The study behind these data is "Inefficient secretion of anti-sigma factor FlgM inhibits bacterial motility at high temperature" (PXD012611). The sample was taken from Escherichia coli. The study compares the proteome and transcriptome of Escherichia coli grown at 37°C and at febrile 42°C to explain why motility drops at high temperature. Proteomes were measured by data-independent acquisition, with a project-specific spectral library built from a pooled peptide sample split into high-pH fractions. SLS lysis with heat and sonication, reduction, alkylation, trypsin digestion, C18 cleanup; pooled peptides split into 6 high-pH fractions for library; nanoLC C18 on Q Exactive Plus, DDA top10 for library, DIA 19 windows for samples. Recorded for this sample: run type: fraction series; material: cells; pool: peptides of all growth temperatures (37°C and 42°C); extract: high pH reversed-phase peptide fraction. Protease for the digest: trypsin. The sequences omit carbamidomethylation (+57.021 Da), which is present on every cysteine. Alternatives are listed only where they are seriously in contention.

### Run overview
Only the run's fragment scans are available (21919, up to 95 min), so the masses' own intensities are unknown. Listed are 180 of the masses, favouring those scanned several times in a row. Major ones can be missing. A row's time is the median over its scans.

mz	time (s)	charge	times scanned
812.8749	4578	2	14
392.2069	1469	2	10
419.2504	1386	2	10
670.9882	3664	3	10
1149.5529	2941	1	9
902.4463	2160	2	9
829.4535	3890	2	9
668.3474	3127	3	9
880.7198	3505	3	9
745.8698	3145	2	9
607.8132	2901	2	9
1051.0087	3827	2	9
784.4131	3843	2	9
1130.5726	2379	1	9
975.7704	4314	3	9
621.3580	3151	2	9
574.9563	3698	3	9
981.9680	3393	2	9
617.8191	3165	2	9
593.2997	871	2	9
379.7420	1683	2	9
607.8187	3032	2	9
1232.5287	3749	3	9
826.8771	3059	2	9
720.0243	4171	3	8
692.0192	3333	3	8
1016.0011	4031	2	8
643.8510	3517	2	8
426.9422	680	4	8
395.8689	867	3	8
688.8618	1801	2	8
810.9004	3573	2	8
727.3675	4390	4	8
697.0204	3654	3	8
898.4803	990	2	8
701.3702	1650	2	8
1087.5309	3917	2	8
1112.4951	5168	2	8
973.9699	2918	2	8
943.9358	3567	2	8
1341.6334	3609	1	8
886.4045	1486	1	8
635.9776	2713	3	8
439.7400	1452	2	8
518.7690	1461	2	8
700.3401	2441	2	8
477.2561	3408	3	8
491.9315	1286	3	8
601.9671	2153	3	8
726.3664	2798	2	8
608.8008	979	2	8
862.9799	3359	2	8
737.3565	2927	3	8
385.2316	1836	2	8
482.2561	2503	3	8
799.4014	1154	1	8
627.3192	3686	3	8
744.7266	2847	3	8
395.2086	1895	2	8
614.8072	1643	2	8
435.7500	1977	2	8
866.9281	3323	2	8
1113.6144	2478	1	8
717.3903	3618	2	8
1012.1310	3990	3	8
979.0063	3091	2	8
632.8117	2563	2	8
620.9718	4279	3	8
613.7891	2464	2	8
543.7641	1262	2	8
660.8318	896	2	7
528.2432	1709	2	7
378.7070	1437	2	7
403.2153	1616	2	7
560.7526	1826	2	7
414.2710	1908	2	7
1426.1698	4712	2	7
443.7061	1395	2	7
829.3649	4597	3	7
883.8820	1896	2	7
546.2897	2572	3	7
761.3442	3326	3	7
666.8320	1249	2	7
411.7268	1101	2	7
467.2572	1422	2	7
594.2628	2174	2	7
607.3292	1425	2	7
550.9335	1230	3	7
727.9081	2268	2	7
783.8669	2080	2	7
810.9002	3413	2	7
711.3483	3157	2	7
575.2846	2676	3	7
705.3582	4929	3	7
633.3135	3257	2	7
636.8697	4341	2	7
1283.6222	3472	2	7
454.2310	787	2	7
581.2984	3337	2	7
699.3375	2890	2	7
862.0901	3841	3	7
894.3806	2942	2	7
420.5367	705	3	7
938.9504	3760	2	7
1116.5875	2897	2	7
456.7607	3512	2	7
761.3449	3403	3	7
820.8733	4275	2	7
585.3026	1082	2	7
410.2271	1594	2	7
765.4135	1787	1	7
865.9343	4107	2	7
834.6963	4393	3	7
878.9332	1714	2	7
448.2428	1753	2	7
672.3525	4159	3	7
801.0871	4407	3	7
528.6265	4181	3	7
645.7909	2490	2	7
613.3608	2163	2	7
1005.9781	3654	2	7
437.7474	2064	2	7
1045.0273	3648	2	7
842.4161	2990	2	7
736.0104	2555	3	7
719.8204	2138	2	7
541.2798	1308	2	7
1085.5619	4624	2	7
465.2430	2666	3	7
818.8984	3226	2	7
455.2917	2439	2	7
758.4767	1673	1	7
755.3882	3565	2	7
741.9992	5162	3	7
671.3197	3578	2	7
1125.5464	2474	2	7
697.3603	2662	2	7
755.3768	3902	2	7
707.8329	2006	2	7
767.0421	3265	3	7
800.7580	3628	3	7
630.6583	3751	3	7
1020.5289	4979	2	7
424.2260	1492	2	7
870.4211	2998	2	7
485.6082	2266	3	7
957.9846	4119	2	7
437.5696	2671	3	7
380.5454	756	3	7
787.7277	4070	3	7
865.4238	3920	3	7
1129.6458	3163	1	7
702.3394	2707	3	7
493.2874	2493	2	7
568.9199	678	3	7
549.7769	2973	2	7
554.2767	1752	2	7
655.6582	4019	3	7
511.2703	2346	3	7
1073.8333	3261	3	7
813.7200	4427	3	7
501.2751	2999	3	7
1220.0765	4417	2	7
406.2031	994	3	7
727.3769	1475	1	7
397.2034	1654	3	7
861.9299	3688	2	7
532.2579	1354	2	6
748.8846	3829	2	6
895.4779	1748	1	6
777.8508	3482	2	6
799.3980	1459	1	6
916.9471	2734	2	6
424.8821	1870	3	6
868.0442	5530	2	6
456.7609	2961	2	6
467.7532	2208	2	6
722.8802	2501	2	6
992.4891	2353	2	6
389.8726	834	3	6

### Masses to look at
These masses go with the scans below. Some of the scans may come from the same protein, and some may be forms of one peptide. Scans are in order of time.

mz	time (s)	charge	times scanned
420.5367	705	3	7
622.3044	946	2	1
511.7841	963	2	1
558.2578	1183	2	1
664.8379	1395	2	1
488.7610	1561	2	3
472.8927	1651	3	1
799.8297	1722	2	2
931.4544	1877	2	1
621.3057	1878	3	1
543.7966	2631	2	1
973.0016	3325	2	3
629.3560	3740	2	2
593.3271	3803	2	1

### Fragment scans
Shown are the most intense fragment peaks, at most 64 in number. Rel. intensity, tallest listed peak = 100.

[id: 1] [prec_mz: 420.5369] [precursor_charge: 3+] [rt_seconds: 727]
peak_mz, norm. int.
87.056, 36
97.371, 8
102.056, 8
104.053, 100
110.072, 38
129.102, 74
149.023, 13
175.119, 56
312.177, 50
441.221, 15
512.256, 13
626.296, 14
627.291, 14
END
Putative peptide: KLNMM[Oxidation]NAEHR, weak; alternatively KLNM[Oxidation]MNAEHR, weak
The fragments leave the site open.
Protein: Probable Fe(2+)-trafficking protein (yggX, P0A8P4)
Interpreted peaks (best match):
87.06  N immonium
102.06  E immonium
104.05  M immonium
110.07  H immonium
175.12  y1
312.18  y2
441.22  y3
512.26  y4
626.30  y5

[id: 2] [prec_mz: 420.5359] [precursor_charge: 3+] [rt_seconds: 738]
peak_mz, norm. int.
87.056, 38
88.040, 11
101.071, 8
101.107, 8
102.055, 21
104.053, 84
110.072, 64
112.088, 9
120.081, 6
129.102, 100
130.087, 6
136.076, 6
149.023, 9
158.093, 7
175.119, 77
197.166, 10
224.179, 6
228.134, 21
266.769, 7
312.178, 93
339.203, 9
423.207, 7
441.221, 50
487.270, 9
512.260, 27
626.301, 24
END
Putative peptide: KLNMM[Oxidation]NAEHR, strong; alternatively KLNM[Oxidation]MNAEHR, very weak
The fragments leave the site open.
Protein: Probable Fe(2+)-trafficking protein (yggX, P0A8P4)
Interpreted peaks (best match):
87.06  N immonium
101.11  a1
102.06  E immonium
104.05  M immonium
110.07  H immonium
112.09  R-NH3 immonium
158.09  y1-NH3
175.12  y1
224.18  b2-H2O
228.13  int(LN)
312.18  y2
339.20  b3-NH3
423.21  y3-H2O
441.22  y3
487.27  b4
512.26  y4
626.30  y5

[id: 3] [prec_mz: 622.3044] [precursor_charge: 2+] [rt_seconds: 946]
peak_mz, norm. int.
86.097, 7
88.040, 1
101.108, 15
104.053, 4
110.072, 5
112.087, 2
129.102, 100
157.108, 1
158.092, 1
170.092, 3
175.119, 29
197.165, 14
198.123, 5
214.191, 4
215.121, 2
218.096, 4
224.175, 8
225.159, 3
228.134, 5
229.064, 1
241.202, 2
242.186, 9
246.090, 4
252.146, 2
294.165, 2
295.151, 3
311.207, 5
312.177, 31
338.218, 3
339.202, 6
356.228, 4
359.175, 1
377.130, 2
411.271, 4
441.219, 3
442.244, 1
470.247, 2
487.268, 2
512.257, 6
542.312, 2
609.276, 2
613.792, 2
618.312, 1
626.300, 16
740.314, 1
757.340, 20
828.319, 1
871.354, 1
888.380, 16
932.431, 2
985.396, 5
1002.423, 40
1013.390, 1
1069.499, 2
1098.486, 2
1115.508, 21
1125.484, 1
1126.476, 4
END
Relative to scan 2, the neutral mass is about 15.99 Da lighter. Shared peaks include that scan's b4, y1, y2, y3, y4 and y5.
Putative peptide: KLNMMNAEHR, very strong
Protein: Probable Fe(2+)-trafficking protein (yggX, P0A8P4)
Interpreted peaks:
86.10  L/I immonium
101.11  a1
104.05  M immonium
110.07  H immonium
112.09  R-NH3 immonium
157.11  y1-H2O
158.09  y1-NH3
175.12  y1
214.19  a2
218.10  int(NM-CO)
224.18  b2-H2O
225.16  b2-NH3
228.13  int(LN)
242.19  b2
246.09  int(NM)
294.17  y2-H2O
295.15  y2-NH3
312.18  y2
338.22  b3-H2O
339.20  b3-NH3
356.23  b3
359.18  int(LNM)
377.13  int(NMM)
441.22  y3
470.25  b4-NH3
487.27  b4
512.26  y4
609.28  y5-NH3
613.79  p-NH3++
618.31  b5
626.30  y5
740.31  y6-NH3
757.34  y6
871.35  y7-NH3
888.38  y7
932.43  b8
985.40  y8-NH3
1002.42  y8
1069.50  b9
1098.49  y9-NH3
1115.51  y9

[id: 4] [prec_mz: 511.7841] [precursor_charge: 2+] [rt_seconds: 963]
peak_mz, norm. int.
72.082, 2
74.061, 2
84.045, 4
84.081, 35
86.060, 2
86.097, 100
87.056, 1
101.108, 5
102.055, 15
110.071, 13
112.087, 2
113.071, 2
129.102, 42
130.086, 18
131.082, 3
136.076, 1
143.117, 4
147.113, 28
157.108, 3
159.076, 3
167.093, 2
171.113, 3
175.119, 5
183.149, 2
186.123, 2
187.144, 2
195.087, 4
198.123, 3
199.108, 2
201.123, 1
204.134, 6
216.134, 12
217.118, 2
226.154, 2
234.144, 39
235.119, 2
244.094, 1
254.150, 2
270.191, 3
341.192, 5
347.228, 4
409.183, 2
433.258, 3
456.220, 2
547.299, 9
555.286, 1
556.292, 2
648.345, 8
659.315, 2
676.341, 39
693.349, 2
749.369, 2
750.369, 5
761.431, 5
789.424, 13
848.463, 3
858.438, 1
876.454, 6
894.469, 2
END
Putative peptide: RIYNEISK, very strong
Protein: Probable Fe(2+)-trafficking protein (yggX, P0A8P4)
Interpreted peaks:
84.05  E-H2O immonium
84.08  K-NH3 immonium
86.10  L/I immonium
87.06  N immonium
101.11  K immonium
102.06  E immonium
112.09  R-NH3 immonium
129.10  y1-H2O
130.09  y1-NH3
136.08  Y immonium
147.11  y1
201.12  int(IS)
216.13  y2-H2O
217.12  y2-NH3
234.14  y2
244.09  int(NE)
270.19  b2
347.23  y3
433.26  b3
547.30  b4
648.35  a5
659.32  b5-NH3
676.34  b5
761.43  a6
789.42  b6
848.46  a7
858.44  b7-H2O
876.45  b7

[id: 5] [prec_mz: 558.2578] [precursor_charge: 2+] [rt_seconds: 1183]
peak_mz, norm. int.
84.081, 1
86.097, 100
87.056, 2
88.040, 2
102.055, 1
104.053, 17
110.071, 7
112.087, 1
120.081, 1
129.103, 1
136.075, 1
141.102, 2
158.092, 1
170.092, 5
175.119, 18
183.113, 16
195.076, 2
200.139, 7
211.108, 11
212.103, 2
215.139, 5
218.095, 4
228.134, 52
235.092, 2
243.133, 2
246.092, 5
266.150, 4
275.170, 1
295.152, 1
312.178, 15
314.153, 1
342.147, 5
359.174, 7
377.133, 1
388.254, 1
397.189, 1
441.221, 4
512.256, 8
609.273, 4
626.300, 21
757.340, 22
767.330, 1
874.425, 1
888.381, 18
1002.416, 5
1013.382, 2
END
Relative to scan 3, this peptide measures about 128.09 Da lighter. Shared peaks include that scan's y1, y2, y3, y4, y5, y6, y7 and y8. Moved by the same mass: scan 3's b3 to 228.13 (b2 here), b4 to 359.17 (b3 here).
Putative peptide: LNMMNAEHR, very strong
Protein: Probable Fe(2+)-trafficking protein (yggX, P0A8P4)
Interpreted peaks:
86.10  L/I immonium
87.06  N immonium
102.06  E immonium
104.05  M immonium
110.07  H immonium
112.09  R-NH3 immonium
158.09  y1-NH3
175.12  y1
200.14  a2
211.11  b2-NH3
218.10  int(NM-CO)
228.13  b2
246.09  int(NM)
295.15  y2-NH3
312.18  y2
342.15  b3-NH3
359.17  b3
377.13  int(NMM)
441.22  y3
512.26  y4
609.27  y5-NH3
626.30  y5
757.34  y6
888.38  y7
1002.42  y8

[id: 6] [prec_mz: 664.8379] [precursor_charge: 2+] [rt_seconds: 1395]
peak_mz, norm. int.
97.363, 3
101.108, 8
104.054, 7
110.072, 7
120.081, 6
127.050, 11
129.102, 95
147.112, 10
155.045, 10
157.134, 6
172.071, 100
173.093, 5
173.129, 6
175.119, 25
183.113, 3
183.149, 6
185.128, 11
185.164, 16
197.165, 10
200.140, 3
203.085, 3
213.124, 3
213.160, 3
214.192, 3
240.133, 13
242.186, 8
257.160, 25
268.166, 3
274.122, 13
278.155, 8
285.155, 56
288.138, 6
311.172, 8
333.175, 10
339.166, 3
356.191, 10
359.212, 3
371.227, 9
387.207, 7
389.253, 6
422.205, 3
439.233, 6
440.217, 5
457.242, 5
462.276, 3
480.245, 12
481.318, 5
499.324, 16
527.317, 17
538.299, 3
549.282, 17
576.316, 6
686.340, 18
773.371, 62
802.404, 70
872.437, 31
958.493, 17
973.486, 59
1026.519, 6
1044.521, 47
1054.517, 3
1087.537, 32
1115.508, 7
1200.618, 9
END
Putative peptide: GNIATVSHCITR, very strong
Protein: PTS system trehalose-specific EIIBC component (treB, P36672)
Interpreted peaks:
110.07  H immonium
155.05  b2-NH3
157.13  int(IA-CO)
172.07  b2
173.09  int(AT)
175.12  y1
185.13  int(IA)
257.16  a3
274.12  int(CI)
285.16  b3
339.17  b4-NH3
356.19  b4
389.25  y3
439.23  b5-H2O
440.22  b5-NH3
457.24  b5
538.30  b6-H2O
549.28  y4
686.34  y5
773.37  y6
872.44  y7
973.49  y8
1026.52  y9-H2O
1044.52  y9

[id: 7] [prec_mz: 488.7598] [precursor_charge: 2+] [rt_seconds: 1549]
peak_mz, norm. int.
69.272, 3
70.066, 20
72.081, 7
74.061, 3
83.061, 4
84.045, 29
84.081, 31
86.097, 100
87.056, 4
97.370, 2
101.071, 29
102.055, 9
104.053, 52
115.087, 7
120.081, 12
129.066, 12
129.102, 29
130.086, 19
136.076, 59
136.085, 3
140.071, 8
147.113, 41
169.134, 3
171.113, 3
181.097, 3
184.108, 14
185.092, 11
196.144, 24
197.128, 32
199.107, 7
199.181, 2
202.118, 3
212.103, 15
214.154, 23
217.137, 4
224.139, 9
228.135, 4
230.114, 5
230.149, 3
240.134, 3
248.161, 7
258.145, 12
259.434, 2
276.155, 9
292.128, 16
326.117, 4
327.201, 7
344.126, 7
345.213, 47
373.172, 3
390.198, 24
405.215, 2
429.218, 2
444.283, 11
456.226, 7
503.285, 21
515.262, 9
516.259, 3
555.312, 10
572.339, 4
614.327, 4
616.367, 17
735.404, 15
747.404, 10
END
Putative peptide: QTMLINEK, very strong
Protein: Probable Fe(2+)-trafficking protein (yggX, P0A8P4)
Interpreted peaks:
74.06  T immonium
84.05  E-H2O immonium
84.08  K-NH3 immonium
86.10  L/I immonium
87.06  N immonium
101.07  a1
102.06  E immonium
104.05  M immonium
129.10  y1-H2O
130.09  y1-NH3
147.11  y1
202.12  a2
212.10  b2-H2O
228.14  int(IN)
230.11  b2
258.15  y2-H2O
276.16  y2
344.13  b3-NH3
373.17  y3-NH3
390.20  y3
456.23  b4-H2O
503.29  y4
616.37  y5
747.40  y6
Likely interfering peptide: QIYQVPTK [z=2] - y2 248.16, y3 345.21, b3 405.22, y4 444.28, y5 572.34, y6 735.40

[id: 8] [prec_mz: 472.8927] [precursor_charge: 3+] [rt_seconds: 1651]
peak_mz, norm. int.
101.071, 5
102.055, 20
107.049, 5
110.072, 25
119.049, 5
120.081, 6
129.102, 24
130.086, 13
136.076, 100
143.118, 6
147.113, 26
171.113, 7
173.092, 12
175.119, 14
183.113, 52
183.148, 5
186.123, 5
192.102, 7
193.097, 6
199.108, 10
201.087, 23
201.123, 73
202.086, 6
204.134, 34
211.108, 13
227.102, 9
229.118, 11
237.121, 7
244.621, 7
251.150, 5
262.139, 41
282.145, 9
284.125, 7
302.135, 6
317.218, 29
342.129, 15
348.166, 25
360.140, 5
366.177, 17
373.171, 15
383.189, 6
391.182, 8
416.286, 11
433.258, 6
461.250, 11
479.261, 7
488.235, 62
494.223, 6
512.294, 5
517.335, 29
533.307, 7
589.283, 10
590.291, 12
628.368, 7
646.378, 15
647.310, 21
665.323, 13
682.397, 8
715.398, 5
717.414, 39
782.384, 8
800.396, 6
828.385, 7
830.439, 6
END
Putative peptide: EVHIEGYTPEDK, very strong
Protein: Probable Fe(2+)-trafficking protein (yggX, P0A8P4)
Interpreted peaks:
102.06  a1
110.07  H immonium
129.10  y1-H2O
130.09  y1-NH3
136.08  Y immonium
147.11  y1
171.11  int(TP-CO)
199.11  int(TP)
201.12  a2
211.11  b2-H2O
227.10  int(PE)
229.12  b2
244.62  y4++
251.15  int(HI)
262.14  y2
342.13  int(PED)
348.17  b3-H2O
366.18  b3
373.17  y3-H2O
391.18  y3
461.25  b4-H2O
479.26  b4
488.24  y4
589.28  y5
590.29  b5-H2O
647.31  b6-H2O
665.32  b6
800.40  a7
828.39  b7

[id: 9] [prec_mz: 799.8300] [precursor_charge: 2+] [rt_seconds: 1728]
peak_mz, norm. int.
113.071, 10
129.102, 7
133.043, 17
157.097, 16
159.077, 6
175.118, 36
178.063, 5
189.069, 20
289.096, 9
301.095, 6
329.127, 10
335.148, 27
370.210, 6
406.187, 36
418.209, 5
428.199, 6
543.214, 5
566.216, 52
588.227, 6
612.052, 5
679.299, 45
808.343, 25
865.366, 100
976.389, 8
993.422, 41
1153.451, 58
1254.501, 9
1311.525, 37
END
Putative peptide: VGMGTCQGELCACR, very strong
Protein: Anaerobic glycerol-3-phosphate dehydrogenase subunit A (glpA, P0A9C1)
Interpreted peaks:
129.10  a2
133.04  C(cam) immonium
157.10  b2
159.08  int(GT)
175.12  y1
189.07  int(GM)
289.10  int(CQ)
335.15  y2
406.19  y3
428.20  b5-H2O
566.22  y4
588.23  b6-H2O
679.30  y5
808.34  y6
865.37  y7
976.39  y8-NH3
993.42  y8
1153.45  y9
1254.50  y10
1311.53  y11

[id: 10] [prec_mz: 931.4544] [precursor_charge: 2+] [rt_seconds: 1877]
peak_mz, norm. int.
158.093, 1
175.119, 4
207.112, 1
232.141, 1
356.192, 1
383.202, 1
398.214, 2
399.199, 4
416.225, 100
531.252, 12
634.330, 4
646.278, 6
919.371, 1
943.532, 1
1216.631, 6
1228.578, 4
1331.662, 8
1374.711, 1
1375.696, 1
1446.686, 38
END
Putative peptide: AYSGVRPLVASDDDPSGR, strong
Protein: Anaerobic glycerol-3-phosphate dehydrogenase subunit A (glpA, P0A9C1)
Interpreted peaks:
158.09  y1-NH3
175.12  y1
207.11  a2
232.14  y2
398.21  y4-H2O
399.20  y4-NH3
416.23  y4
531.25  y5
634.33  b6
646.28  y6
919.37  y9
943.53  b9
1216.63  b12
1228.58  y12
1331.66  b13
1446.69  b14

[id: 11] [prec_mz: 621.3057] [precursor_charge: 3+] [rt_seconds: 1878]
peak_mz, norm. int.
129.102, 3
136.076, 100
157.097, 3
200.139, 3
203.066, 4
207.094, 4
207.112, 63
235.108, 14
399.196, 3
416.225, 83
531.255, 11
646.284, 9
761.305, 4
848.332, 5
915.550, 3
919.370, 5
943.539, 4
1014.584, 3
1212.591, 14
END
Same neutral mass as scan 10, at another charge and at about the same time. Recurring here: that scan's b9, y4, y5, y6 and y9.
Putative peptide: AYSGVRPLVASDDDPSGR, strong
Protein: Anaerobic glycerol-3-phosphate dehydrogenase subunit A (glpA, P0A9C1)
Interpreted peaks:
129.10  int(GV-CO)
136.08  Y immonium
157.10  int(GV)
203.07  int(SD)
207.11  a2
235.11  b2
399.20  y4-NH3
416.23  y4
531.26  y5
646.28  y6
761.31  y7
848.33  y8
919.37  y9
943.54  b9
1014.58  b10

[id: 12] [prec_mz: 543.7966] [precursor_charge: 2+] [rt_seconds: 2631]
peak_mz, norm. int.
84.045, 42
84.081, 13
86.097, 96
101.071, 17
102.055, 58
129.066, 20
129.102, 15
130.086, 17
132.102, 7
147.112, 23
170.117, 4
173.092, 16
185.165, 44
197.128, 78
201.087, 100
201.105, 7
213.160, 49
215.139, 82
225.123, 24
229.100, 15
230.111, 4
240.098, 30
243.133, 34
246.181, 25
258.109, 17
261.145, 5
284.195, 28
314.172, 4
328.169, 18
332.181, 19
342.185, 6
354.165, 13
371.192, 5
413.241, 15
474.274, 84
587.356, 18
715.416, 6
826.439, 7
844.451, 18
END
Putative peptide: EIEQLPMVK, very strong
Protein: PTS system trehalose-specific EIIBC component (treB, P36672)
Interpreted peaks:
84.05  E-H2O immonium
84.08  K-NH3 immonium
86.10  L/I immonium
101.07  Q immonium
102.06  a1
129.10  y1-H2O
130.09  y1-NH3
147.11  y1
201.11  int(PM-CO)
215.14  a2
225.12  b2-H2O
229.10  int(PM)
230.11  int(EQ-CO)
240.10  int(EQ-H2O)
243.13  b2
246.18  y2
258.11  int(EQ)
328.17  int(PMV)
342.19  int(LPM)
354.17  b3-H2O
371.19  int(IEQ)
474.27  y4
587.36  y5
715.42  y6
826.44  y7-H2O
844.45  y7

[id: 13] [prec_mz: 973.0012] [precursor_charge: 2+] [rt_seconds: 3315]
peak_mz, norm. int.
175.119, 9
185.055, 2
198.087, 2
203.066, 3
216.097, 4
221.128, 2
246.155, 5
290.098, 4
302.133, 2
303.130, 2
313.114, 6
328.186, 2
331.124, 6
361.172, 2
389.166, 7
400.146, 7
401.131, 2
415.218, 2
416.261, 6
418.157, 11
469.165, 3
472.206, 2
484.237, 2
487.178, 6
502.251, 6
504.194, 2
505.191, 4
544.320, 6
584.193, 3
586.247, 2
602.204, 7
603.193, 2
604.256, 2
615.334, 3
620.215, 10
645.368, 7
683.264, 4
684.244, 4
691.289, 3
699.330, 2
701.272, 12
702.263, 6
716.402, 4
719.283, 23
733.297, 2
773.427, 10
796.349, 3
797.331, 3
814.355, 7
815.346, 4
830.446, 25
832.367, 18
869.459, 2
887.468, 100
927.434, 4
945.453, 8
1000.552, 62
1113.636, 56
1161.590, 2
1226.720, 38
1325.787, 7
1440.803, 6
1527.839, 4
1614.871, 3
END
Putative peptide: DSQSSDVIIIGGGATGAGIAR, very strong
Protein: Anaerobic glycerol-3-phosphate dehydrogenase subunit A (glpA, P0A9C1)
Interpreted peaks:
175.12  y1
185.06  b2-H2O
198.09  int(SQ-H2O)
203.07  b2
216.10  int(SQ)
246.16  y2
290.10  int(SSD)
302.13  int(SDV)
303.13  a3
313.11  b3-H2O
328.19  int(DVI)
331.12  b3
389.17  int(SSDV)
400.15  b4-H2O
401.13  b4-NH3
415.22  int(SDVI)
416.26  y4
418.16  b4
487.18  b5-H2O
505.19  b5
544.32  y6
602.20  b6-H2O
603.19  b6-NH3
620.22  b6
645.37  y7
691.29  a7
701.27  b7-H2O
702.26  b7-NH3
716.40  y8
719.28  b7
773.43  y9
814.36  b8-H2O
815.35  b8-NH3
830.45  y10
832.37  b8
869.46  y11-H2O
887.47  y11
927.43  b9-H2O
945.45  b9
1000.55  y12
1113.64  y13
1226.72  y14
1325.79  y15
1440.80  y16
1527.84  y17
1614.87  y18

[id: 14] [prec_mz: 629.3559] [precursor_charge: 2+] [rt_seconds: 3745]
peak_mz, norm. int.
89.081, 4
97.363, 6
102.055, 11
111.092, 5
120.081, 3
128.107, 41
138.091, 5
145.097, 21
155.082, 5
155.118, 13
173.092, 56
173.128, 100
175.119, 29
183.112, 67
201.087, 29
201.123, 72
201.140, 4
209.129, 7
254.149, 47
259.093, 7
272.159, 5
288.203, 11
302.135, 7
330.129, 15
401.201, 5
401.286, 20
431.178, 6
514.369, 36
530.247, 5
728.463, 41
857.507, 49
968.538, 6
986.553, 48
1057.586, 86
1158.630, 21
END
Putative peptide: VTAEEVDILLR, very strong
Protein: Anaerobic glycerol-3-phosphate dehydrogenase subunit A (glpA, P0A9C1)
Interpreted peaks:
102.06  E immonium
145.10  int(TA-CO)
155.08  int(TA-H2O)
173.09  int(TA)
173.13  a2
175.12  y1
183.11  b2-H2O
201.09  int(AE)
201.12  b2
254.15  b3-H2O
259.09  int(EE)
272.16  b3
288.20  y2
302.14  int(TAE)
330.13  int(AEE)
401.20  b4
401.29  y3
431.18  int(TAEE)
514.37  y4
530.25  b5
728.46  y6
857.51  y7
968.54  y8-H2O
986.55  y8
1057.59  y9
1158.63  y10

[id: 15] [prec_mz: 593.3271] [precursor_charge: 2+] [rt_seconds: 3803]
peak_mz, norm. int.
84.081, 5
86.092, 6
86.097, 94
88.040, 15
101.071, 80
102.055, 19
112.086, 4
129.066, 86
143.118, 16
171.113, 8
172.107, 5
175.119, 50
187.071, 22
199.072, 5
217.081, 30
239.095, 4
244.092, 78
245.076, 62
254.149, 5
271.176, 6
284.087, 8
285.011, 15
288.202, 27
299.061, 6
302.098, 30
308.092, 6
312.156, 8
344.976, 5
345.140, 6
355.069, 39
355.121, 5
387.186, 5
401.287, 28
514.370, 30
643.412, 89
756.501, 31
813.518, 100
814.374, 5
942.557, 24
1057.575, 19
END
Putative peptide: GADEGIELLIR, very strong
Protein: Histidinol-phosphate aminotransferase (hisC, Q9S5G6)
Interpreted peaks:
86.10  L/I immonium
88.04  D immonium
101.07  a2
102.06  E immonium
112.09  R-NH3 immonium
129.07  b2
143.12  int(GI-CO)
171.11  int(GI)
175.12  y1
187.07  int(AD)
217.08  int(DE-CO)
244.09  b3
245.08  int(DE)
271.18  y2-NH3
284.09  int(DEG-H2O)
288.20  y2
302.10  int(DEG)
355.12  b4-H2O
401.29  y3
514.37  y4
643.41  y5
756.50  y6
813.52  y7
942.56  y8

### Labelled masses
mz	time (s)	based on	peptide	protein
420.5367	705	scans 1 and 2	KLNMM[Oxidation]NAEHR (site uncertain)	yggX
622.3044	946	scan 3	KLNMMNAEHR	yggX
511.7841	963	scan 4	RIYNEISK	yggX
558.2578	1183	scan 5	LNMMNAEHR	yggX
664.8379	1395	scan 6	GNIATVSHCITR	treB
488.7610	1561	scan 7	QTMLINEK	yggX
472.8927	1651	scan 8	EVHIEGYTPEDK	yggX
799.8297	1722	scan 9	VGMGTCQGELCACR	glpA
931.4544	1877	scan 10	AYSGVRPLVASDDDPSGR	glpA
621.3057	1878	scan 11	AYSGVRPLVASDDDPSGR	glpA
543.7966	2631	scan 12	EIEQLPMVK	treB
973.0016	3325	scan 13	DSQSSDVIIIGGGATGAGIAR	glpA
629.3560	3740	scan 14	VTAEEVDILLR	glpA
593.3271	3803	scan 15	GADEGIELLIR	hisC

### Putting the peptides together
- Scans 1, 2, 3, 4, 5, 7 and 8: 5 peptides of Probable Fe(2+)-trafficking protein (yggX, P0A8P4). These scans cover residues 29-36, 46-63 and 79-90 of its 91 residues.
- Scans 6 and 12: 2 peptides of PTS system trehalose-specific EIIBC component (treB, P36672). These scans cover residues 21-32 and 47-55 of its 473 residues.
- Scans 9, 10, 11, 13 and 14: 4 peptides of Anaerobic glycerol-3-phosphate dehydrogenase subunit A (glpA, P0A9C1). These scans cover residues 5-25, 283-293, 310-327 and 465-478 of its 542 residues.